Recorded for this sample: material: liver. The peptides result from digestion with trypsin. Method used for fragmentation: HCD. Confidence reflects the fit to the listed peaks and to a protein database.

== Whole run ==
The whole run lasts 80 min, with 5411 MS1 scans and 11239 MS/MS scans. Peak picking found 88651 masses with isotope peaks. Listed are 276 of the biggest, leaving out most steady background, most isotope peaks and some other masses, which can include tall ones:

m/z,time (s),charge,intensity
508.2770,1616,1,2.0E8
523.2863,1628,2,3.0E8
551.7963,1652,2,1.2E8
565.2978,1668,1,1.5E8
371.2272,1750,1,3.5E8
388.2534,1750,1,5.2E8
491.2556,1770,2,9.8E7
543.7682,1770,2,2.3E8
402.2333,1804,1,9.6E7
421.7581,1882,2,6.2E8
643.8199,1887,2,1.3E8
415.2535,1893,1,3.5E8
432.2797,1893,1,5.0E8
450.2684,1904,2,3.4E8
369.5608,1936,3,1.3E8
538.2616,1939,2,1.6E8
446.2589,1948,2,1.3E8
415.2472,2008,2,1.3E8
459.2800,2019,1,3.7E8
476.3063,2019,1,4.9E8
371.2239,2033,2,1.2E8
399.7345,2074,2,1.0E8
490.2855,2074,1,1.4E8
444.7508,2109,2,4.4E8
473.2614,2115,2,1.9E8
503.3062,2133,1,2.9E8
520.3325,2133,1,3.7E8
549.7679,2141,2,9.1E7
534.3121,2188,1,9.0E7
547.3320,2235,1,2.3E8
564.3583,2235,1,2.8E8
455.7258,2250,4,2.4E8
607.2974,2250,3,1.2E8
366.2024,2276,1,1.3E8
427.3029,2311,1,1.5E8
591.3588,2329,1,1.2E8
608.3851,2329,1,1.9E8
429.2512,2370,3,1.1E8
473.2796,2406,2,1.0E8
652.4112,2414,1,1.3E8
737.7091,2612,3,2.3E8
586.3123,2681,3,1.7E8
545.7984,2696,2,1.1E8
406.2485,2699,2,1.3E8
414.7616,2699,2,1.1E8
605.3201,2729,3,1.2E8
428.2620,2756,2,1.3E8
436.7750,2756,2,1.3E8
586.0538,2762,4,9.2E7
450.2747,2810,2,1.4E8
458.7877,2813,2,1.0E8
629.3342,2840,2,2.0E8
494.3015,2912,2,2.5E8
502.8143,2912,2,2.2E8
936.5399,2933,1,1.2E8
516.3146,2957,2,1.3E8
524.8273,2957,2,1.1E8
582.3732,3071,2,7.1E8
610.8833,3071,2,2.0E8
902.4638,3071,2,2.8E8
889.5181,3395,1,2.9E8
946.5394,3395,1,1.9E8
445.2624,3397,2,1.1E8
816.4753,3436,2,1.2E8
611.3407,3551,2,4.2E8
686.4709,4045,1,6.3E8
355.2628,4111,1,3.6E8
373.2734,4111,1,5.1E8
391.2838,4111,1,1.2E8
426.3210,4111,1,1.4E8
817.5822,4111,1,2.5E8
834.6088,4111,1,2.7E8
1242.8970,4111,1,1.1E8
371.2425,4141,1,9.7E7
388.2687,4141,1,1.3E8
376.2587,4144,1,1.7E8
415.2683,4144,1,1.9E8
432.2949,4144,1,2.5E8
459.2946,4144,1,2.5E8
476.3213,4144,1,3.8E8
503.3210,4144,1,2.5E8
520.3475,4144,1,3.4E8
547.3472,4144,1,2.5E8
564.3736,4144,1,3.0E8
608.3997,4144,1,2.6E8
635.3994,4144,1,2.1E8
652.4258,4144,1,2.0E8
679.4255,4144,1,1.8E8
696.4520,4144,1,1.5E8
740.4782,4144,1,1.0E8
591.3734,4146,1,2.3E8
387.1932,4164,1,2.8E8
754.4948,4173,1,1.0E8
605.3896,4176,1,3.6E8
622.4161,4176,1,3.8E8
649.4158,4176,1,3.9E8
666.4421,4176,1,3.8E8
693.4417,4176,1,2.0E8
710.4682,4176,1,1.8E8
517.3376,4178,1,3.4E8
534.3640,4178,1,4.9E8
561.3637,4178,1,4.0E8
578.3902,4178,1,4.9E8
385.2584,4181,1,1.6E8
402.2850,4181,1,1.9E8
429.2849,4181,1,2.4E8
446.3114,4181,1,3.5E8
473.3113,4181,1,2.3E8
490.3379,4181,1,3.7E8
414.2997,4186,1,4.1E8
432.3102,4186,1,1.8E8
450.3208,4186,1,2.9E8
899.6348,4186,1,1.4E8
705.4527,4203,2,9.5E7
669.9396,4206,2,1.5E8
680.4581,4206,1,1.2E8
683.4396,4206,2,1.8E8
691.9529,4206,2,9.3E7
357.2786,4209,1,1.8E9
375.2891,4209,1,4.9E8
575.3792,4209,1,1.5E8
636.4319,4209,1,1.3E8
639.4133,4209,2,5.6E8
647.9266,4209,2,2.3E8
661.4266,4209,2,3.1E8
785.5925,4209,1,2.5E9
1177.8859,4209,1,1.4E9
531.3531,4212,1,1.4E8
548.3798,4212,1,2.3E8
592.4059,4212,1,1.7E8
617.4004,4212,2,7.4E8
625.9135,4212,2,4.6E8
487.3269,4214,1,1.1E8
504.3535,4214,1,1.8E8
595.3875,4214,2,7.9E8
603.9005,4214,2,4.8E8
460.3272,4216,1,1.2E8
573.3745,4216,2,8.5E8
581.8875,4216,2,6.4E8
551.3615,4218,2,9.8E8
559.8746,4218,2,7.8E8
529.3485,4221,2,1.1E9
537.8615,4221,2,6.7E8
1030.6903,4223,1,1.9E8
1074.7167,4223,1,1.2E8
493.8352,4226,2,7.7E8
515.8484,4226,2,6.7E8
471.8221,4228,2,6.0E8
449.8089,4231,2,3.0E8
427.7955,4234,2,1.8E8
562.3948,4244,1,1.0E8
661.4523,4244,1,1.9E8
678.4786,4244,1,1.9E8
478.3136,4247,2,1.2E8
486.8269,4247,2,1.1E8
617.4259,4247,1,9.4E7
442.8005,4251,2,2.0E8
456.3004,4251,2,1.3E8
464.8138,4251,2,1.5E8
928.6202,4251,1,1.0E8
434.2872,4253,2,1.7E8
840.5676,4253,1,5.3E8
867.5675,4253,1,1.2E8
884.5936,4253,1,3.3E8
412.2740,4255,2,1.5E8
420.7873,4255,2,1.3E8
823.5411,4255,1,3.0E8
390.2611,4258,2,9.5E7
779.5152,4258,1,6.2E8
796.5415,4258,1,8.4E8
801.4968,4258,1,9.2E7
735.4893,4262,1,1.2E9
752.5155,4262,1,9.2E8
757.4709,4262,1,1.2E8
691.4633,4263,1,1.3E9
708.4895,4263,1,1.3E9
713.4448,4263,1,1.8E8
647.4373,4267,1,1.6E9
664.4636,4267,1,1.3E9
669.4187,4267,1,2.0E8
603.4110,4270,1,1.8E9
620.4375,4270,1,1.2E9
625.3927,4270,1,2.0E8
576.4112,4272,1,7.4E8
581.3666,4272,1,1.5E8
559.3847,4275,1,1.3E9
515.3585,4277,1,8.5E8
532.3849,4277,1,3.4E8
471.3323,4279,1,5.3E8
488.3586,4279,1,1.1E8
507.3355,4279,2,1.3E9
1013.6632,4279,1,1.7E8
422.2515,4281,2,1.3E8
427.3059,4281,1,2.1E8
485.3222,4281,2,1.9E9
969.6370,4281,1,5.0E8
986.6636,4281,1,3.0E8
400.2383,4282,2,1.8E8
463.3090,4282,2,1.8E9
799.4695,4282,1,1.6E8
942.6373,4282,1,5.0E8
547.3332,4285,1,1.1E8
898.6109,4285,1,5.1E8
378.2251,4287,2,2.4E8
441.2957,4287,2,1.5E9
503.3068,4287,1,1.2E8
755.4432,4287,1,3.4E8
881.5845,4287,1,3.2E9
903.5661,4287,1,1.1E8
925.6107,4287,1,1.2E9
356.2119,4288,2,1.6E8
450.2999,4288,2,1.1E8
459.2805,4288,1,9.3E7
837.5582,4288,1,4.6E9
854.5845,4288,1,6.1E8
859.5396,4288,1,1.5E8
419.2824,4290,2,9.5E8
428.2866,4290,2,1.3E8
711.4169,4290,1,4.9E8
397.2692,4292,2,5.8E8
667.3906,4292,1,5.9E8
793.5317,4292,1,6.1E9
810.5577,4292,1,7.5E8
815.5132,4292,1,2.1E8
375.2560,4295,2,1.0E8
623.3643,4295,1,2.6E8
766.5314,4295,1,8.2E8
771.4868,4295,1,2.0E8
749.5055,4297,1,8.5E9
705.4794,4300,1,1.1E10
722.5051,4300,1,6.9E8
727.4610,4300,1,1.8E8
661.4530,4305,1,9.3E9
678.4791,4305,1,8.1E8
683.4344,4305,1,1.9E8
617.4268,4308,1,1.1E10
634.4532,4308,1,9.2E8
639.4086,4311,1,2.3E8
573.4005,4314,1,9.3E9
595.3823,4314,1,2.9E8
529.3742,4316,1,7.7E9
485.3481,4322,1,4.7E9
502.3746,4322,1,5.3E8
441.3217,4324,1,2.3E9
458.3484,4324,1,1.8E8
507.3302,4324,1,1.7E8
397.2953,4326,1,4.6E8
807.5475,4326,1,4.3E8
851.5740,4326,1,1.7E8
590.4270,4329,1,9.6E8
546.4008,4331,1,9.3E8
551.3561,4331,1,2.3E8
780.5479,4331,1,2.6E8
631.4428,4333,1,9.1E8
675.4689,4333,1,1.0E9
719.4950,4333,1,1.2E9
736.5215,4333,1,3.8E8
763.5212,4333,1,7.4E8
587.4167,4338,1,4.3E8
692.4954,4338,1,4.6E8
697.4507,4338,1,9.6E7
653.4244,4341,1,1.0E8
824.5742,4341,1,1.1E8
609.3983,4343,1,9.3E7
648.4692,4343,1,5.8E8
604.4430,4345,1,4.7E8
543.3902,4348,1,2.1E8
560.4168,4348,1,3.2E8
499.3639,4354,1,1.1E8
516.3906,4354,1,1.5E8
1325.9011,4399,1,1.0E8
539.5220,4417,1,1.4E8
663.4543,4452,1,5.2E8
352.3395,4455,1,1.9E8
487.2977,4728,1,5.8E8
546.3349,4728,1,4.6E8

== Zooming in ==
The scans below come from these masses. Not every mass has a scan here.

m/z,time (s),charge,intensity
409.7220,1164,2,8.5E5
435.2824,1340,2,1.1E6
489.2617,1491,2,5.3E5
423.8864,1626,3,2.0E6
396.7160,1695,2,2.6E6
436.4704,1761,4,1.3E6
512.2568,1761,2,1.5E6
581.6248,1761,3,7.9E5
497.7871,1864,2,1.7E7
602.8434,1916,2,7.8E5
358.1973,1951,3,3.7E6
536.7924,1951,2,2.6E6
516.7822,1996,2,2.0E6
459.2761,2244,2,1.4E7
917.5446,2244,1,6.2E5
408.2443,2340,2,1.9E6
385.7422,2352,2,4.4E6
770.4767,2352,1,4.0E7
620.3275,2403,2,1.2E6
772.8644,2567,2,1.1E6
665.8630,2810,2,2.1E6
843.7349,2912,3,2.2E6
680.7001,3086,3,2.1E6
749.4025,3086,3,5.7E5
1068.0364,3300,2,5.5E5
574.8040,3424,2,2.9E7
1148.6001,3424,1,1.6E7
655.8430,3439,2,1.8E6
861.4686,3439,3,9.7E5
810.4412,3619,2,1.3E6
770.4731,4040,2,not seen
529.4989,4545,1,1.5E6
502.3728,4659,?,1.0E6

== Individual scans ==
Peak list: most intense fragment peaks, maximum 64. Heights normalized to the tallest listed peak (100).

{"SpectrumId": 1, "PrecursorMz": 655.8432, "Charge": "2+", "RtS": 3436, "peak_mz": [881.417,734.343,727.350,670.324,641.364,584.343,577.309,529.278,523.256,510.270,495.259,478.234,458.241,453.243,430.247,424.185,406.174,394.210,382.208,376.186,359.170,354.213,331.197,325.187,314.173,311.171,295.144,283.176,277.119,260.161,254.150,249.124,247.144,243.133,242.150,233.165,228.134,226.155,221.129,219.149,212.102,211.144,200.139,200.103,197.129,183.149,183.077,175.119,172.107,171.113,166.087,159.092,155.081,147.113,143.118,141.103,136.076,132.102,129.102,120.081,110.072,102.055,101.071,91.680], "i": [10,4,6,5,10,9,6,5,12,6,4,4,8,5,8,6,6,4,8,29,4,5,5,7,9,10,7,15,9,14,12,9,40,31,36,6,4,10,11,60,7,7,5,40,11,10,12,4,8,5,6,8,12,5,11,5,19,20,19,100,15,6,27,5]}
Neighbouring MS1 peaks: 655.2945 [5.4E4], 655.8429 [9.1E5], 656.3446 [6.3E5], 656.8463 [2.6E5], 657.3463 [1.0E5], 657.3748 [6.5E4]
Likeliest peptide: FVEFFGPGVAQL
Certainty: 0.99
Identified fragments: Q immonium (101.071), E immonium (102.055), F immonium (120.081), y1 (132.102), internal VA-CO (143.118), internal GP (155.081), internal VA (171.113), internal AQ-CO (172.107), internal AQ (200.103), internal GPG (212.102), a2 (219.149), internal GVA (228.134), y2-H2O (242.150), y2-NH3 (243.133), b2 (247.144), internal EF-CO (249.124), internal PGV (254.150), y2 (260.161), internal EF (277.119), internal FF (295.144), internal GPGV (311.171), y3-NH3 (314.173), internal PGVA (325.187), y3 (331.197), internal FGPG (359.170), b3 (376.186), internal EFF-H2O (406.174), internal EFF (424.185), internal PGVAQ (453.243), a4 (495.259), b4 (523.256), y6 (584.343), y7 (641.364), b5 (670.324), b6 (727.350), b8 (881.417)

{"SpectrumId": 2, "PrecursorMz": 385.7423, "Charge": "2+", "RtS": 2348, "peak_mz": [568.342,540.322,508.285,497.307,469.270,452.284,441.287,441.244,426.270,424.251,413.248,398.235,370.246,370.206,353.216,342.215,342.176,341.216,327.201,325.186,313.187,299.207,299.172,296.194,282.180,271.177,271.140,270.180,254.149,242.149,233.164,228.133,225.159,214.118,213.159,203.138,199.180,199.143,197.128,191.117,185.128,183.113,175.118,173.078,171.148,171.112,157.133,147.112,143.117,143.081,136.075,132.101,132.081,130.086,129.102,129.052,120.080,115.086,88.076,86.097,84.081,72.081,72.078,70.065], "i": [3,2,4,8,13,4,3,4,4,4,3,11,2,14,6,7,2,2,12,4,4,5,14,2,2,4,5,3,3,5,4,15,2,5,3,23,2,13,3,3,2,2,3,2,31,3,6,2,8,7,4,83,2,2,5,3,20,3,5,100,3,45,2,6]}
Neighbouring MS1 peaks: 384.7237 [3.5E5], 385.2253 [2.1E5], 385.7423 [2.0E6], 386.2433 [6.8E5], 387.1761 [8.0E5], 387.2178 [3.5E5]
Likeliest peptide: VVAGVAAAL
Certainty: 0.99
Identified fragments: V immonium (72.081), L/I immonium (86.097), internal AA-CO (115.086), y1 (132.101), internal AA (143.081), internal VA-CO (143.117), internal VA (171.112), a2 (171.148), y2-H2O (185.128), b2 (199.143), y2 (203.138), internal AAA (214.118), internal VAG (228.133), internal VAA (242.149), b3 (270.180), internal AGVA (299.172), a4 (299.207), internal VAAA (313.187), b4 (327.201), b5 (426.270), b6 (497.307), b7 (568.342)

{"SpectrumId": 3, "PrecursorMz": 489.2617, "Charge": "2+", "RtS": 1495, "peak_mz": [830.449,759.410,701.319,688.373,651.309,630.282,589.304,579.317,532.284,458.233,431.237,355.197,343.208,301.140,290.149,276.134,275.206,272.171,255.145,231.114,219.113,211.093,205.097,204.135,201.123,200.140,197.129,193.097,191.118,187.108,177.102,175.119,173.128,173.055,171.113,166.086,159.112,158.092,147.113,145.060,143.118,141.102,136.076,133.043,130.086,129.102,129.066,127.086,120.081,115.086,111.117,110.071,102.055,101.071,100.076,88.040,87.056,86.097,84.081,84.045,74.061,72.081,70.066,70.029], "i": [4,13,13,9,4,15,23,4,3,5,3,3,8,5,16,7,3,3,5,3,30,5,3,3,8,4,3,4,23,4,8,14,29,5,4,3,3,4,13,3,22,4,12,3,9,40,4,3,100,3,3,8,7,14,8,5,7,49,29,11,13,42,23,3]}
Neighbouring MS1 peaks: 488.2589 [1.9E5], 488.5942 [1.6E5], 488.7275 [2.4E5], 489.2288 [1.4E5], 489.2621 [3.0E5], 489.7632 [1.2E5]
Likeliest peptide: FAAVGTAGQR
Certainty: 0.99
Identified fragments: V immonium (72.081), T immonium (74.061), Q-NH3 immonium (84.045), Q immonium (101.071), F immonium (120.081), y1-NH3 (158.092), y1 (175.119), a2 (191.118), b2 (219.113), b3 (290.149), y4 (431.237), y5 (532.284), y6 (589.304), y7 (688.373), y8 (759.410), y9 (830.449)

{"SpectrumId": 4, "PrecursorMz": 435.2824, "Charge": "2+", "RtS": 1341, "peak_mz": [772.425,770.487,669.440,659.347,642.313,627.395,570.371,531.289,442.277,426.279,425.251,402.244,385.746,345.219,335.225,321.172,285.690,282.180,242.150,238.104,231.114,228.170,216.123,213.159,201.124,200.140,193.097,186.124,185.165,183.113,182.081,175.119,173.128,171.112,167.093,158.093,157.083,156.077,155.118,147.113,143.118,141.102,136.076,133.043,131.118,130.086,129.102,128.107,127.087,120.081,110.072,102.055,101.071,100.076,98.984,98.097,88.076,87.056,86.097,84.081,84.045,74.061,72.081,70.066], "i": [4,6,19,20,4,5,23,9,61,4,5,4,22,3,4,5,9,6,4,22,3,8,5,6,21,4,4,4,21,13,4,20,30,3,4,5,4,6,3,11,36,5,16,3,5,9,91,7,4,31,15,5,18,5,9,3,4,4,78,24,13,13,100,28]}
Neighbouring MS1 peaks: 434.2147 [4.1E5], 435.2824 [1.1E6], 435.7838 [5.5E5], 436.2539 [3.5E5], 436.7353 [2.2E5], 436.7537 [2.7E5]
Likeliest peptide: VTVKPGIR
Certainty: 0.99
Identified fragments: P immonium (70.066), V immonium (72.081), T immonium (74.061), K-NH3 immonium (84.081), L/I immonium (86.097), internal GI-CO (143.118), y1-NH3 (158.093), internal GI (171.112), a2 (173.128), y1 (175.119), b2-H2O (183.113), b2 (201.124), internal VK (228.170), b3-H2O (282.180), y5^2 (285.690), y6^2 (335.225), y7^2 (385.746), y4-NH3 (425.251), parent-H2O^2 (426.279), y4 (442.277), y5 (570.371), y6 (669.440), y7 (770.487)

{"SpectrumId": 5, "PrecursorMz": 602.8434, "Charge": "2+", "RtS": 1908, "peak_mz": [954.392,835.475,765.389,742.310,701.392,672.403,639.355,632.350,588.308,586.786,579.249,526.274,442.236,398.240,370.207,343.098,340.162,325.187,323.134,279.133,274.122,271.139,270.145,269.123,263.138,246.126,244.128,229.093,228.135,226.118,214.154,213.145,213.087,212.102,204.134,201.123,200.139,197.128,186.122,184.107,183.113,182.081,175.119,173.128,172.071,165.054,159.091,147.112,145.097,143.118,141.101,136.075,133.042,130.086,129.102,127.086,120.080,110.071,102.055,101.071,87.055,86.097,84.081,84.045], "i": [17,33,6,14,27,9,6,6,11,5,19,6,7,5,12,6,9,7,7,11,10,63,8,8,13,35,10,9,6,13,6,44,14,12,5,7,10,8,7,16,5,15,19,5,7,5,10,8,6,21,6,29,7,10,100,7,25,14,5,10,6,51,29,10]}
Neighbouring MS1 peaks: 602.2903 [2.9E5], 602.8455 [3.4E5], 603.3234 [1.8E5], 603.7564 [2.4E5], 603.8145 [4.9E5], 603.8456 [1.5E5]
Likeliest peptide: [+57.0215]-VNVPVIGGHAGK
Certainty: 0.65
Identified fragments: K-NH3 immonium (84.081), L/I immonium (86.097), N immonium (87.055), H immonium (110.071), a1 (129.102), y1-NH3 (130.086), y1 (147.112), y2-H2O (186.122), y2 (204.134), internal IGG (228.135), b2 (271.139), b3 (370.207), y6 (526.274), y7 (639.355), y9 (835.475)

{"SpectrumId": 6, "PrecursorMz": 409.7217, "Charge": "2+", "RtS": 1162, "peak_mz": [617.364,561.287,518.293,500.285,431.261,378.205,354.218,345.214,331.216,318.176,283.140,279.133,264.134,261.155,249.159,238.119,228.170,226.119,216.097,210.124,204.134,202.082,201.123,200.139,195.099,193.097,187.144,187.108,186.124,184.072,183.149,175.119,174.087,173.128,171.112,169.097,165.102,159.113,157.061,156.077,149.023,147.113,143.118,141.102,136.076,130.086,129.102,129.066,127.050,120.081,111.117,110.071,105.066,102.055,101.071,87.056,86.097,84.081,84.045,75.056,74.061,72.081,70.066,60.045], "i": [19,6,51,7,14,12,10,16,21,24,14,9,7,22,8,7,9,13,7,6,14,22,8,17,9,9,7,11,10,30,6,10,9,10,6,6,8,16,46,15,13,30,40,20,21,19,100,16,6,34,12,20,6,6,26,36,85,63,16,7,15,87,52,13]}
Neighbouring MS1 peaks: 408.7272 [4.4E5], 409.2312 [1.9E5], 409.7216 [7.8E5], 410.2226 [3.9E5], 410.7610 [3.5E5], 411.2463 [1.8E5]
Likeliest peptide: [+57.0215]-GSVSLGNK
Certainty: 0.70
Identified fragments: S immonium (60.045), V immonium (72.081), K-NH3 immonium (84.081), L/I immonium (86.097), a1 (87.056), y1-H2O (129.102), y1-NH3 (130.086), y1 (147.113), a2 (174.087), b2-H2O (184.072), b2 (202.082), y2 (261.155), b3-H2O (283.140), y3 (318.176), y4 (431.261), y5-H2O (500.285), y5 (518.293), y6 (617.364)

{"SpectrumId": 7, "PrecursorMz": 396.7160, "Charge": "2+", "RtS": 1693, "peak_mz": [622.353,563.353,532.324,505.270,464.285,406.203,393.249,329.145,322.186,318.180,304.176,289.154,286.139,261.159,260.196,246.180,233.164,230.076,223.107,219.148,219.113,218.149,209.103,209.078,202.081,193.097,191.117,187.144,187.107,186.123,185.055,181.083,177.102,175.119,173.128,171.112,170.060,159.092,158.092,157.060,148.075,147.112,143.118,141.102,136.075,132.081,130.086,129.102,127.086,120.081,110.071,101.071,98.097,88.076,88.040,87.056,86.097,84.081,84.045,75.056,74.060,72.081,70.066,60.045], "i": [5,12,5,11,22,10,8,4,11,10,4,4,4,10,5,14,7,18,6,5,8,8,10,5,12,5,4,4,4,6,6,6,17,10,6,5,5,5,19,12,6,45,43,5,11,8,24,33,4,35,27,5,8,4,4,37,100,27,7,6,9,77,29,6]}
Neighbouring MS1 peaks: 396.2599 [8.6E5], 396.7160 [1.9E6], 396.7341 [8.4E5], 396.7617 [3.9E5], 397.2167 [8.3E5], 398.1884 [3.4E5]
Likeliest peptide: [+57.0215]-GDVAFVK
Certainty: 0.70
Identified fragments: V immonium (72.081), K-NH3 immonium (84.081), a1 (87.056), D immonium (88.040), F immonium (120.081), y1-H2O (129.102), y1-NH3 (130.086), y1 (147.112), a2 (202.081), b2 (230.076), y2 (246.180), internal DVA (286.139), internal VAF (318.180), b3 (329.145), y3 (393.249), y4 (464.285), y5 (563.353)

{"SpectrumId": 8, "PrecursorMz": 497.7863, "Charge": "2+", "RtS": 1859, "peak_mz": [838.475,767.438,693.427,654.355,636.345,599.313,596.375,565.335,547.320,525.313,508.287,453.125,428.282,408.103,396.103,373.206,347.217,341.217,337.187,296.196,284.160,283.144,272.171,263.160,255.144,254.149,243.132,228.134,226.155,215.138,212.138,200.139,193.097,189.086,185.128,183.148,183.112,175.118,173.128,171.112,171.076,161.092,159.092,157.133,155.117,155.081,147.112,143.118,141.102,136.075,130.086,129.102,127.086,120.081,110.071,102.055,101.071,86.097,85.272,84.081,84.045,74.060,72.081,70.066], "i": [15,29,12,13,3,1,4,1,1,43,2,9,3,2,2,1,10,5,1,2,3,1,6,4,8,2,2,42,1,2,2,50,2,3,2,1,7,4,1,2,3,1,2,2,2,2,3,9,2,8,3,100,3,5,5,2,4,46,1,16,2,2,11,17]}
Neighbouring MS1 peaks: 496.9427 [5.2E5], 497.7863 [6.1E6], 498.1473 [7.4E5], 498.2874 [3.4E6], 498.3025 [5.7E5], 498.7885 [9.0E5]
Likeliest peptide: [+57.0215]-VAIEPGVPR
Certainty: 0.85
Identified fragments: P immonium (70.066), V immonium (72.081), E-H2O immonium (84.045), L/I immonium (86.097), E immonium (102.055), internal PG-CO (127.086), a1 (129.102), internal PG (155.081), internal AI-CO (157.133), y1 (175.118), internal AI (185.128), a2 (200.139), internal IE-CO (215.138), b2 (228.134), internal IE (243.132), internal PGV (254.149), y2-NH3 (255.144), y5^2 (263.160), y2 (272.171), b3 (341.217), y5-NH3 (508.287), y5 (525.313), y6-H2O (636.345), y6 (654.355), y7 (767.438), y8 (838.475)

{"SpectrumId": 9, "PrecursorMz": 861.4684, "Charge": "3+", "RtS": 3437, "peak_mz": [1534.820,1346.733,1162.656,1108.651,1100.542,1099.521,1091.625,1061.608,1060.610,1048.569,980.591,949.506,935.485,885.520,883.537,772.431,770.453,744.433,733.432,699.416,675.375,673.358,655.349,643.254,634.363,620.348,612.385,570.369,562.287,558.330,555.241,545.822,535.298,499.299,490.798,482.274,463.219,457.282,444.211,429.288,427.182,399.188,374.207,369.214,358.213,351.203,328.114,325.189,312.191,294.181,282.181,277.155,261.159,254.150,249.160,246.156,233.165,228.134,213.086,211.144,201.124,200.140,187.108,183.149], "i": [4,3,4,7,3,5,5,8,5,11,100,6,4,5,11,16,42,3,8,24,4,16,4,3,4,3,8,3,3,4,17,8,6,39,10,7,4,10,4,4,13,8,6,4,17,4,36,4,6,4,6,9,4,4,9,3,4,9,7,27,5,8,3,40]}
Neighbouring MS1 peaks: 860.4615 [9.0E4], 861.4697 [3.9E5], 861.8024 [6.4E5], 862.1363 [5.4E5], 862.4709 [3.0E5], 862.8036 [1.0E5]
Likeliest peptide: IYPIFVTDVPDDVQPIASLPGVAR
Certainty: 0.99
Identified fragments: internal PI-CO (183.149), internal VQ-CO (200.140), internal VT (201.124), internal PI (211.144), internal PD (213.086), internal VQ (228.134), internal IF-CO (233.165), y2 (246.156), a2 (249.160), internal PGV (254.150), internal IF (261.159), b2 (277.155), internal PIA (282.181), internal VQP (325.189), internal PDD (328.114), internal PIF (358.213), internal PIAS (369.214), b3 (374.207), internal DVPD (427.182), internal PIFV (457.282), internal FVTD (463.219), y5-NH3 (482.274), y10^2 (490.798), y5 (499.299), y11-H2O^2 (545.822), internal PDDVQ (555.241), internal PIFVT (558.330), y6 (612.385), b5 (634.363), internal PIFVTD (673.358), y7 (699.416), b6 (733.432), y8 (770.453), y9 (883.537), b8 (949.506), y10 (980.591), b9 (1048.569), y11-NH3 (1091.625), y11 (1108.651), y15 (1534.820)

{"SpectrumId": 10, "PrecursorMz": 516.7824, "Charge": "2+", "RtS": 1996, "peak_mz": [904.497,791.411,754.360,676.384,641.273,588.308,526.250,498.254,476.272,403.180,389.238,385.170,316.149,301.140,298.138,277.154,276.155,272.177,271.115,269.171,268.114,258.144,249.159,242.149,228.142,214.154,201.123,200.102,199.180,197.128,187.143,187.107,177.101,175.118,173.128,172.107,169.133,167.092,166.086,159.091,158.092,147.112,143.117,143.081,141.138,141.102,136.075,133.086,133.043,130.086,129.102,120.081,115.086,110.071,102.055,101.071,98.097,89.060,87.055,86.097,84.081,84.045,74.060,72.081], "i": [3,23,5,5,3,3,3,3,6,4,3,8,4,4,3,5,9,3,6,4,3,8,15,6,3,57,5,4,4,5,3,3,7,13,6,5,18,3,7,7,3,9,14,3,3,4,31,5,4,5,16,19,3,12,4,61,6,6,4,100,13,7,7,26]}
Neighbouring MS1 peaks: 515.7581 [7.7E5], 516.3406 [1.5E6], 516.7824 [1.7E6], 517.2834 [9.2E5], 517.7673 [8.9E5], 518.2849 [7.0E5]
Likeliest peptide: [+57.0215]-AIDSLSIEK
Certainty: 0.70
Identified fragments: E-H2O immonium (84.045), K-NH3 immonium (84.081), L/I immonium (86.097), a1 (101.071), E immonium (102.055), y1-H2O (129.102), y1-NH3 (130.086), y1 (147.112), internal SL-CO (173.128), internal SL (201.123), a2 (214.154), b2 (242.149), y2-H2O (258.144), y2 (276.155), internal IDS-H2O (298.138), internal IDS (316.149), y3 (389.238), internal DSLS (403.180), y4 (476.272), y6 (676.384), y7 (791.411), y8 (904.497)

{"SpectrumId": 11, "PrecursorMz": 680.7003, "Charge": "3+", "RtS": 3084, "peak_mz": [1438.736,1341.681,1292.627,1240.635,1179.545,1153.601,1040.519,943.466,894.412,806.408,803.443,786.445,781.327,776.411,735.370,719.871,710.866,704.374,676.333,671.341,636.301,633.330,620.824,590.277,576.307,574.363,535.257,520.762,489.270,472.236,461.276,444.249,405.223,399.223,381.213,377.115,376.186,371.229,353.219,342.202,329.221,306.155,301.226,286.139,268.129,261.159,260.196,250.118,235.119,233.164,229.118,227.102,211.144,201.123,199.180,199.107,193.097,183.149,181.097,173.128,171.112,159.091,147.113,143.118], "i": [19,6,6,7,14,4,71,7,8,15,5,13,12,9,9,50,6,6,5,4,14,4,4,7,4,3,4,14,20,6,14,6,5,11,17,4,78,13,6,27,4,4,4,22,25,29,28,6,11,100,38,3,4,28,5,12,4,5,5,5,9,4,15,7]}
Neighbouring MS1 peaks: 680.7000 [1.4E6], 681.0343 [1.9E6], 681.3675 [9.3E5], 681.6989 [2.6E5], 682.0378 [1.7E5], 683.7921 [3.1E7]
Likeliest peptide: FIDLLPTSLPHAVTC[+57.0215]DIK
Certainty: 0.99
Identified fragments: internal AV-CO (143.118), y1 (147.113), internal AV (171.112), internal SL-CO (173.128), internal PT-H2O (181.097), internal LP-CO (183.149), internal PT (199.107), internal SL (201.123), internal LP (211.144), internal ID (229.118), a2 (233.164), internal PH (235.119), y2 (260.196), b2 (261.159), y4^2 (268.129), internal PTS (286.139), internal PHA (306.155), internal IDL (342.202), b3 (376.186), internal TC[+57.0215]D (377.115), internal LPTS (399.223), internal PHAV (405.223), a4 (461.276), y8^2 (472.236), b4 (489.270), y9^2 (520.762), y4 (535.257), y11^2 (620.824), internal PTSLPH (633.330), y5 (636.301), y12^2 (671.341), y13-H2O^2 (710.866), y13^2 (719.871), y6 (735.370), y14^2 (776.411), y7 (806.408), y8 (943.466), y9 (1040.519), y10 (1153.601), y11 (1240.635), y12 (1341.681), y13 (1438.736)

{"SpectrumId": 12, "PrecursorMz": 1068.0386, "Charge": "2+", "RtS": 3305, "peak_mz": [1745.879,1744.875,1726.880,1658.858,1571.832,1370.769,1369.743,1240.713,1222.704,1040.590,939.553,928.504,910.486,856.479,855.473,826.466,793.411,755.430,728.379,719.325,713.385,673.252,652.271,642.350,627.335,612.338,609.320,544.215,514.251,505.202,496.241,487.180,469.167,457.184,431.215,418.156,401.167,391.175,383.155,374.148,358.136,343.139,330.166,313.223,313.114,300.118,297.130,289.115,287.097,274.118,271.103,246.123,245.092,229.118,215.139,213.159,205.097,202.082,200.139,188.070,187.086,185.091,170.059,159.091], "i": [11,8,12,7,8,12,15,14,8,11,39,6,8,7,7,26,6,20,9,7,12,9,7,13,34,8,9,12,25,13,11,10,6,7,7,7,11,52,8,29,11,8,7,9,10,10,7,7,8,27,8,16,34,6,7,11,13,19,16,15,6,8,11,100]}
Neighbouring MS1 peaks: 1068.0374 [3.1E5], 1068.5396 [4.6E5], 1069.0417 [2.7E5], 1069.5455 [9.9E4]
Likeliest peptide: IAKPSDTLITTVESNSSWW
Certainty: 0.99
Identified fragments: W immonium (159.091), y1-H2O (187.086), y1 (205.097), internal SNS-H2O (271.103), internal SNS (289.115), internal PSD (300.118), b3 (313.223), internal DTL (330.166), y2 (391.175), internal PSDT (401.167), internal ESNS (418.156), internal TTVE (431.215), internal PSDTL (514.251), b6 (612.338), internal PSDTLI (627.335), b7 (713.385), b8 (826.466), b9 (939.553), b10 (1040.590), b12-H2O (1222.704), b12 (1240.713), b13 (1369.743), b17-H2O (1726.880), b17 (1744.875), b17 M+1 (1745.879)

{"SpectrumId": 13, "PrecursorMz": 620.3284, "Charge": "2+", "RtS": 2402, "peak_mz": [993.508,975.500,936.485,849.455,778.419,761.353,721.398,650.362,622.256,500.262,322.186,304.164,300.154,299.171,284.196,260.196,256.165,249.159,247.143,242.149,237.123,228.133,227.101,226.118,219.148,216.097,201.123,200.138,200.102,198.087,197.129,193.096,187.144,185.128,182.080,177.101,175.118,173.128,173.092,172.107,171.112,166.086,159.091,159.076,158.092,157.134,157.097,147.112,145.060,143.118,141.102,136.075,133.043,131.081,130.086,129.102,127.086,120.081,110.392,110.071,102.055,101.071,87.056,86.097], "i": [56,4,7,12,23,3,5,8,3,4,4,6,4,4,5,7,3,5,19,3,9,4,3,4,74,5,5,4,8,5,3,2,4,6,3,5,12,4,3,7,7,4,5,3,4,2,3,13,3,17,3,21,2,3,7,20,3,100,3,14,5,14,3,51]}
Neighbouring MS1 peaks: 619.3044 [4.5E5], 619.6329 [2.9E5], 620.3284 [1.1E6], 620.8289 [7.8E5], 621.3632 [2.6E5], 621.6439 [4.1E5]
Likeliest peptide: FVGSAGASQLFR
Certainty: 0.99
Identified fragments: L/I immonium (86.097), Q immonium (101.071), F immonium (120.081), internal VG-CO (129.102), internal SA-CO (131.081), internal GS (145.060), internal VG (157.097), y1-NH3 (158.092), internal SA (159.076), y1 (175.118), internal SQ-H2O (198.087), internal AGA (200.102), internal SQ (216.097), a2 (219.148), internal QL (242.149), b2 (247.143), b3 (304.164), y2 (322.186), y5 (650.362), y6 (721.398), y7 (778.419), y8 (849.455), y9 (936.485), y10-H2O (975.500), y10 (993.508)

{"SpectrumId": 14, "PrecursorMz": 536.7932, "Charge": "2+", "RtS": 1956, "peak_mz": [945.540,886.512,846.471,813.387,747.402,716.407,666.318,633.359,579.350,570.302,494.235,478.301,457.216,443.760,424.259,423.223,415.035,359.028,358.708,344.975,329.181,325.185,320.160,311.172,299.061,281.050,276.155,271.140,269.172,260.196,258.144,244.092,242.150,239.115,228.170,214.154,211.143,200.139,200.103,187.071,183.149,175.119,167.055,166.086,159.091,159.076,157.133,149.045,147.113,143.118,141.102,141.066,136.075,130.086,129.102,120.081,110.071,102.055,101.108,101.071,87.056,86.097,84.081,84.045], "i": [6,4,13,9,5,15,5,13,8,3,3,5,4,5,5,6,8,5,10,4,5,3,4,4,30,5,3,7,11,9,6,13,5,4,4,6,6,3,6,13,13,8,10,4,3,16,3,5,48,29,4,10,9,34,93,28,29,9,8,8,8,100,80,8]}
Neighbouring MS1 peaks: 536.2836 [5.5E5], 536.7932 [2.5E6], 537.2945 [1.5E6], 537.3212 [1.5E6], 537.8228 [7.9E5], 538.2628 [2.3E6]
Likeliest peptide: GEGIHTAFLK
Certainty: 0.99
Identified fragments: E-H2O immonium (84.045), K-NH3 immonium (84.081), L/I immonium (86.097), K immonium (101.108), E immonium (102.055), H immonium (110.071), F immonium (120.081), y1-H2O (129.102), y1-NH3 (130.086), y1 (147.113), a2 (159.076), b2 (187.071), internal HT (239.115), b3 (244.092), y2 (260.196), internal TAF (320.160), y6^2 (358.708), y8^2 (443.760), internal HTAF (457.216), y4 (478.301), b5 (494.235), y5 (579.350), b7 (666.318), y6 (716.407), b8 (813.387), y8 (886.512)

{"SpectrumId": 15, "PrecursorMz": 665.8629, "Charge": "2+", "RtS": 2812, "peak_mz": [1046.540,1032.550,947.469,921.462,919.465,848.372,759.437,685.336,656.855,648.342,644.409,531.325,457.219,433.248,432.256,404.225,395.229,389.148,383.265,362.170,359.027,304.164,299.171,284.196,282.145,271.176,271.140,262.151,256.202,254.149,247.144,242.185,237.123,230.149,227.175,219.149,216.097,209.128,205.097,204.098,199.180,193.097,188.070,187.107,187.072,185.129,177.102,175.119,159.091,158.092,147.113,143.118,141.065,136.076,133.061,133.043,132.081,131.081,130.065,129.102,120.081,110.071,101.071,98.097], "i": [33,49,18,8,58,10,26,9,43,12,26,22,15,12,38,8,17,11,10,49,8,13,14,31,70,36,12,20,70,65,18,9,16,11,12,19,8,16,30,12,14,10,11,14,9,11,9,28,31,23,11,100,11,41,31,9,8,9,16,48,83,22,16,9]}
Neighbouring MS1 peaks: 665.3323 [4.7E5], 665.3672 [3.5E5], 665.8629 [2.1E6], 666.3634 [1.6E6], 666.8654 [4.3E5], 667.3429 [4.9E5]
Likeliest peptide: [+57.0215]-QLLC[+57.0215]DLVGISR
Certainty: 0.30
Identified fragments: Q immonium (101.071), C(cam) immonium (133.043), a1 (158.092), y1 (175.119), y2 (262.151), a2 (271.176), b2-NH3 (282.145), b2 (299.171), internal LVGI (383.265), internal LC[+57.0215]D (389.148), b3-NH3 (395.229), y4 (432.256), y5 (531.325), y6 (644.409), parent-H2O^2 (656.855), y7 (759.437), y8 (919.465), y9 (1032.550)

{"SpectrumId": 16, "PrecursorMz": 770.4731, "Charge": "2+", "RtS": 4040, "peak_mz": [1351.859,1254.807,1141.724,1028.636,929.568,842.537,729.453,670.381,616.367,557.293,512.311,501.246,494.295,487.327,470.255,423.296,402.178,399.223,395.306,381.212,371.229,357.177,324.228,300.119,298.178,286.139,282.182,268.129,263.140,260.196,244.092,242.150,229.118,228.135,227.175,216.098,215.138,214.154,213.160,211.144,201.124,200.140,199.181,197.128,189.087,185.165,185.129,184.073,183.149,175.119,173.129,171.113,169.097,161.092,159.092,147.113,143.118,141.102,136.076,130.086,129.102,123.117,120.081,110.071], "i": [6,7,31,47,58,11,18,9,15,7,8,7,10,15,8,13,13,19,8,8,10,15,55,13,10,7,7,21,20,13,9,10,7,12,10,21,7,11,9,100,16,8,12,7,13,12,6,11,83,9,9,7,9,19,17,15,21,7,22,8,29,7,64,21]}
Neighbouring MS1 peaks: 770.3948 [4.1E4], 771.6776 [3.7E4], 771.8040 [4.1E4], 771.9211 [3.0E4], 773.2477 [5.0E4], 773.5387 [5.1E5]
Likeliest peptide: TSPLLVSLIENILK
Certainty: 0.99
Identified fragments: y1-H2O (129.102), y1-NH3 (130.086), y1 (147.113), a2 (161.092), b2 (189.087), y2 (260.196), b3-H2O (268.129), b3 (286.139), internal SPL (298.178), internal PLL (324.228), internal IEN (357.177), a4 (371.229), b4-H2O (381.212), b4 (399.223), internal PLLV (423.296), y4 (487.327), b5-H2O (494.295), b5 (512.311), y5 (616.367), y6 (729.453), y7 (842.537), y8 (929.568), y9 (1028.636), y10 (1141.724), y11 (1254.807), y12 (1351.859)

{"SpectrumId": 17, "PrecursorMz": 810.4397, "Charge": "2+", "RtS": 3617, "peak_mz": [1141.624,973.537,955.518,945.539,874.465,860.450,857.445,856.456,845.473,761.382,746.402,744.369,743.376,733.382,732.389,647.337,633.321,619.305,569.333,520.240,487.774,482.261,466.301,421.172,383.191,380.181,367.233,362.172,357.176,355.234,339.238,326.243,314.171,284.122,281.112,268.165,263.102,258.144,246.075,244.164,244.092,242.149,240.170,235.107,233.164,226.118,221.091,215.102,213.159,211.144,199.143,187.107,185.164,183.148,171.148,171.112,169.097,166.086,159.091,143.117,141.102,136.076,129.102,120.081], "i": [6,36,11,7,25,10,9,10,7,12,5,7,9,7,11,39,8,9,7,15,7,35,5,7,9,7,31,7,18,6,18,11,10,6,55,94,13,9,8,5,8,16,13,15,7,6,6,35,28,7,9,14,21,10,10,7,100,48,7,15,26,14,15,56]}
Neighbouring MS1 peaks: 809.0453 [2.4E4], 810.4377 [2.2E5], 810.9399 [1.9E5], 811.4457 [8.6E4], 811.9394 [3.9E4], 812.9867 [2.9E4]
Likeliest peptide: VILQDFTGVPAVVDF
Certainty: 0.99
Identified fragments: F immonium (120.081), y1 (166.086), a2 (185.164), b2 (213.159), internal TGV (258.144), y2-H2O (263.102), internal VPA (268.165), y2 (281.112), internal VVD (314.171), b3 (326.243), internal ILQ (355.234), internal LQD (357.176), y3-H2O (362.172), internal VPAV (367.233), y3 (380.181), internal DFTG (421.172), internal PAVVD (482.261), b5 (569.333), y6 (647.337), y7 (746.402), b8-H2O (856.456), b8-NH3 (857.445), b8 (874.465), a9 (945.539), b9-H2O (955.518), b9 (973.537), b11 (1141.624)

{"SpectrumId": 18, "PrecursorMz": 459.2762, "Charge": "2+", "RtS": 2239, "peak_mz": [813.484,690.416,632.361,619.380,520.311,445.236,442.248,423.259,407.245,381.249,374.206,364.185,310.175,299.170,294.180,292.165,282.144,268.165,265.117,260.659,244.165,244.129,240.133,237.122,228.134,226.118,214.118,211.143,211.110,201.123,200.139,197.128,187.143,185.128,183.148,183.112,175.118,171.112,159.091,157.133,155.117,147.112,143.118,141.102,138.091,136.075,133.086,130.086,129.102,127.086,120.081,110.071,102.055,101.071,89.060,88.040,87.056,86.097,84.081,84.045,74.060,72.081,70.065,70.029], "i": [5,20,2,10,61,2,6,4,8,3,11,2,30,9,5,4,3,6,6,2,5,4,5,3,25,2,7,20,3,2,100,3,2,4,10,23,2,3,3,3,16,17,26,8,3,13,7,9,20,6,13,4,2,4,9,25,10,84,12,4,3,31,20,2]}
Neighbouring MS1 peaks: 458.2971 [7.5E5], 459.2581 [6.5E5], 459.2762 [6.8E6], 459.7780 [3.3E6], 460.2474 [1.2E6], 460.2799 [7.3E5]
Likeliest peptide: NLAVPLYK
Certainty: 0.99
Identified fragments: P immonium (70.065), V immonium (72.081), K-NH3 immonium (84.081), L/I immonium (86.097), a1 (87.056), y1-H2O (129.102), y1-NH3 (130.086), Y immonium (136.075), internal AV-CO (143.118), y1 (147.112), internal LA-CO (157.133), internal AV (171.112), internal PL-CO (183.148), internal LA (185.128), internal VP (197.128), a2 (200.139), b2-NH3 (211.110), internal PL (211.143), b2 (228.134), y4^2 (260.659), internal AVP (268.165), b3-NH3 (282.144), y2-H2O (292.165), b3 (299.170), y2 (310.175), internal PLY (374.206), internal LAVP (381.249), y3 (423.259), y4 (520.311), y5 (619.380), y6 (690.416)

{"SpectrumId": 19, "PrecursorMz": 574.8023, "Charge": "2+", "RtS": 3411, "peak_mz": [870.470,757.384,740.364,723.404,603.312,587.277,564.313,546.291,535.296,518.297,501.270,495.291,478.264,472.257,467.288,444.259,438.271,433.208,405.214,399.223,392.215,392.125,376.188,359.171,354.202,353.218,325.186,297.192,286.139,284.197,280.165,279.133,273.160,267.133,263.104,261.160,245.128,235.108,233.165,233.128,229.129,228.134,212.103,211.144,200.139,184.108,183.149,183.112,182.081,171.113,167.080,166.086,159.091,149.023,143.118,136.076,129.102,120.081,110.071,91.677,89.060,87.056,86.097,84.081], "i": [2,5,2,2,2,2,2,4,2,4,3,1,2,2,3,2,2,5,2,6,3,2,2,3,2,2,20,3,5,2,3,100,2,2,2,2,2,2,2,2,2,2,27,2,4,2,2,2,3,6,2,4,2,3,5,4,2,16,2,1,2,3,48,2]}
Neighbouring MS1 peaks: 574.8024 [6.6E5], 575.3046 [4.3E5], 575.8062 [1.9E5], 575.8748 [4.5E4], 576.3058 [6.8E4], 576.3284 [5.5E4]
Likeliest peptide: LGLDFPNLPY
Certainty: 0.99
Identified fragments: L/I immonium (86.097), N immonium (87.056), F immonium (120.081), Y immonium (136.076), a2 (143.118), b2 (171.113), y1 (182.081), internal LP-CO (183.149), internal PN-CO (184.108), internal NL-CO (200.139), internal LP (211.144), internal PN (212.103), internal NL (228.134), internal DF-CO (235.108), internal FP (245.128), internal DF (263.104), y2 (279.133), b3 (284.197), internal GLD (286.139), internal PNL (325.186), internal FPN (359.171), internal LDF (376.188), y3 (392.215), b4 (399.223), internal GLDF (433.208), internal FPNL (472.257), a5 (518.297), b5 (546.291), y5 (603.312), b7-NH3 (740.364), b7 (757.384), b8 (870.470)

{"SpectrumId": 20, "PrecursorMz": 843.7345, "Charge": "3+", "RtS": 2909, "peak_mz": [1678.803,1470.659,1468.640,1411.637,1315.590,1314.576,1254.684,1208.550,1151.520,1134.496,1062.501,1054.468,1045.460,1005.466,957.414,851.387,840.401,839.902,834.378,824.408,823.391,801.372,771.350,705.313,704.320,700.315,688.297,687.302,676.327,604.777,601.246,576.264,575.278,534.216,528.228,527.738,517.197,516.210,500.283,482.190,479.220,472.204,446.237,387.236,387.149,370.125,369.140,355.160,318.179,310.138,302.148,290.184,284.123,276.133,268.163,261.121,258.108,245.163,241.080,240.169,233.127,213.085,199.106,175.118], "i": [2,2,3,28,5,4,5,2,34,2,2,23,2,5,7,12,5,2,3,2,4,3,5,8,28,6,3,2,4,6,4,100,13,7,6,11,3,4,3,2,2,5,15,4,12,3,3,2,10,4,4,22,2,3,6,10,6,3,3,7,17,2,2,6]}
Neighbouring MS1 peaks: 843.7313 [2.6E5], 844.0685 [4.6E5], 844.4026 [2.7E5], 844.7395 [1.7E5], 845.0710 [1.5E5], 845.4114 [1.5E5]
Likeliest peptide: [+57.0215]-LFQEEFPGIPYPPDAAVEC[+57.0215]HR
Certainty: 0.75
Identified fragments: y1 (175.118), internal PD (213.085), internal PY-CO (233.127), internal QE (258.108), internal PY (261.121), internal PGI (268.163), internal FQ (276.133), internal PDA (284.123), a2 (290.184), internal FPG (302.148), internal PPD (310.138), b2 (318.179), internal PDAA (355.160), internal QEE-H2O (369.140), internal QEE (387.149), b3 (446.237), y3 (472.204), y9^2 (527.738), internal FQEE (534.216), b4 (575.278), y10^2 (576.264), y4 (601.246), a5 (676.327), y5 (700.315), b5 (704.320), y6 (771.350), a6 (823.391), y15^2 (839.902), y15^2 M+1 (840.401), b6 (851.387), y8 (957.414), b8 (1005.466), y9 (1054.468), y10-NH3 (1134.496), y10 (1151.520), y11 (1314.576), y11 M+1 (1315.590), y12 (1411.637), y15 (1678.803)

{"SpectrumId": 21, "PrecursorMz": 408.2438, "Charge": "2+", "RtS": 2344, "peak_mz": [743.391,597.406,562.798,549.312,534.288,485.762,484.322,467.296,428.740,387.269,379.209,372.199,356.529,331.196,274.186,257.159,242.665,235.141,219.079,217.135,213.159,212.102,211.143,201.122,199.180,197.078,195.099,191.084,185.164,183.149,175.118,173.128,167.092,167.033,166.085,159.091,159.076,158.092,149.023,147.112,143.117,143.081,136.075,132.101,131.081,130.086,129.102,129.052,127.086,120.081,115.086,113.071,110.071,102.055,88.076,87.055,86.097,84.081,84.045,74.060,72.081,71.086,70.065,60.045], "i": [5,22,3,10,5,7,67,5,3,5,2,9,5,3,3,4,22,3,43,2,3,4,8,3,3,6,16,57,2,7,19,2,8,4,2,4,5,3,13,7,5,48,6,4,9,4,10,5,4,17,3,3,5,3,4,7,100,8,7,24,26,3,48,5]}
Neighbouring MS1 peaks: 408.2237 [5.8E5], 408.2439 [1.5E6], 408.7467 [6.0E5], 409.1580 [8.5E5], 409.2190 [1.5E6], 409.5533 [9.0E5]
Likeliest peptide: SMLPLVR
Certainty: 0.98
Identified fragments: a1 (60.045), P immonium (70.065), V immonium (72.081), L/I immonium (86.097), y1-NH3 (158.092), y1 (175.118), internal LP-CO (183.149), internal LV-CO (185.164), a2 (191.084), internal LP (211.143), internal LV (213.159), b2 (219.079), y4^2 (242.665), y2-NH3 (257.159), y2 (274.186), y3 (387.269), y4-NH3 (467.296), y4 (484.322), y5 (597.406)

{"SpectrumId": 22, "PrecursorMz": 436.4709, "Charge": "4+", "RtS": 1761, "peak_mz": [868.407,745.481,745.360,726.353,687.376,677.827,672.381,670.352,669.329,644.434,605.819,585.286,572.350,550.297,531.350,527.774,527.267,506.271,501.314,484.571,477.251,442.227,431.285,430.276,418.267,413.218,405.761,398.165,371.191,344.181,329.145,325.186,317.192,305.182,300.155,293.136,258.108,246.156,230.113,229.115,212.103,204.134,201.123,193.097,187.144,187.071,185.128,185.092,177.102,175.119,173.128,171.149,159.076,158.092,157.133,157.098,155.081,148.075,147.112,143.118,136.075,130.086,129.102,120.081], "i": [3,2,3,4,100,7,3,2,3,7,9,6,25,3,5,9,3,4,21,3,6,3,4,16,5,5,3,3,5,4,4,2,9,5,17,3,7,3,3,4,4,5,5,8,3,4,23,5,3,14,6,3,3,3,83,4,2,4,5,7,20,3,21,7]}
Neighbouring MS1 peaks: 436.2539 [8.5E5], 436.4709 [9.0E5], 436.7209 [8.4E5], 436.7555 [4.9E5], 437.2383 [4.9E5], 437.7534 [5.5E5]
Likeliest peptide: YKPGQDTQYRPSFR
Certainty: 0.99
Identified fragments: F immonium (120.081), Y immonium (136.075), y1-NH3 (158.092), y1 (175.119), y6^2 (413.218), y7^2 (477.251), y12^3 (484.571), y4 (506.271), y13^3 (527.267), y8^2 (527.774), y9^2 (585.286), y11^2 (677.827), y12^2 (726.353)

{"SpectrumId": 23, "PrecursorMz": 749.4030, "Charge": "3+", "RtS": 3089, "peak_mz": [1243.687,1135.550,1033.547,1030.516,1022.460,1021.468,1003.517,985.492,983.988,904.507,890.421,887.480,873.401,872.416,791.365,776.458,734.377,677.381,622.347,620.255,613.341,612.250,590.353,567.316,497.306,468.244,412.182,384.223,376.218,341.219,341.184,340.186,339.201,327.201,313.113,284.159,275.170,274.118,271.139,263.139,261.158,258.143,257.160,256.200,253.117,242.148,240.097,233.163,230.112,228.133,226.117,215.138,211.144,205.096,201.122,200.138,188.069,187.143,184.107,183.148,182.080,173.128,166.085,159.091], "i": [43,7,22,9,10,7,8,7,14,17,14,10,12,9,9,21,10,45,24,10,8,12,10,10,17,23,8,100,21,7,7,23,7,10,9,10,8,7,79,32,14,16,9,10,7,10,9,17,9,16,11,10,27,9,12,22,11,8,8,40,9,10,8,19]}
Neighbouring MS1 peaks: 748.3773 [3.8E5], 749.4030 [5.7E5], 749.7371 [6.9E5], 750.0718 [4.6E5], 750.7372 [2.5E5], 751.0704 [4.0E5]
Likeliest peptide: IFAENDTVIPLEQVSTLTQK
Certainty: 0.99
Identified fragments: a2 (233.163), y2-H2O (257.160), y2-NH3 (258.143), b2 (261.158), y2 (275.170), y6^2 (339.201), internal PLE (340.186), y3 (376.218), internal PLEQ (468.244), internal PLEQV (567.316), y5 (590.353), y11-H2O^2 (613.341), y11^2 (622.347), y6 (677.381), y7 (776.458), b7 (791.365), b8-H2O (872.416), b8-NH3 (873.401), y8-NH3 (887.480), b8 (890.421), y8 (904.507), b9-H2O (985.492), b9 (1003.517), y9 (1033.547), y11 (1243.687)

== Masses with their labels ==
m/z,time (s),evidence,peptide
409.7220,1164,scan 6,[+57.0215]-GSVSLGNK (uncertain)
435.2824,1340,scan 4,VTVKPGIR
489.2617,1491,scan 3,FAAVGTAGQR
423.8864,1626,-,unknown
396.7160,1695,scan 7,[+57.0215]-GDVAFVK (uncertain)
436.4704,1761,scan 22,YKPGQDTQYRPSFR
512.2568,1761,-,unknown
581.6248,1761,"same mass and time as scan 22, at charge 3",YKPGQDTQYRPSFR
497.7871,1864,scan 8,[+57.0215]-VAIEPGVPR
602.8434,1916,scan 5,[+57.0215]-VNVPVIGGHAGK (uncertain)
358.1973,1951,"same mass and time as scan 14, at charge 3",GEGIHTAFLK
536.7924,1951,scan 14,GEGIHTAFLK
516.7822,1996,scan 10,[+57.0215]-AIDSLSIEK (uncertain)
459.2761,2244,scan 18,NLAVPLYK
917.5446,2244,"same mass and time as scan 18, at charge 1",NLAVPLYK
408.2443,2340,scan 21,SMLPLVR
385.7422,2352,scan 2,VVAGVAAAL
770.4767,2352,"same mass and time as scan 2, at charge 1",VVAGVAAAL
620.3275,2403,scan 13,FVGSAGASQLFR
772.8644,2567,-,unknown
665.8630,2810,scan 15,[+57.0215]-QLLC[+57.0215]DLVGISR (only a guess)
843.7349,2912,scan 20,[+57.0215]-LFQEEFPGIPYPPDAAVEC[+57.0215]HR (uncertain)
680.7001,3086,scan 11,FIDLLPTSLPHAVTC[+57.0215]DIK
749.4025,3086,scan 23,IFAENDTVIPLEQVSTLTQK
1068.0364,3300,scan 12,IAKPSDTLITTVESNSSWW
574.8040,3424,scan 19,LGLDFPNLPY
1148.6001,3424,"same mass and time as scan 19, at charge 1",LGLDFPNLPY
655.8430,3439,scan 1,FVEFFGPGVAQL
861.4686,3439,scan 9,IYPIFVTDVPDDVQPIASLPGVAR
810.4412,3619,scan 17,VILQDFTGVPAVVDF
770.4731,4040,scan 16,TSPLLVSLIENILK
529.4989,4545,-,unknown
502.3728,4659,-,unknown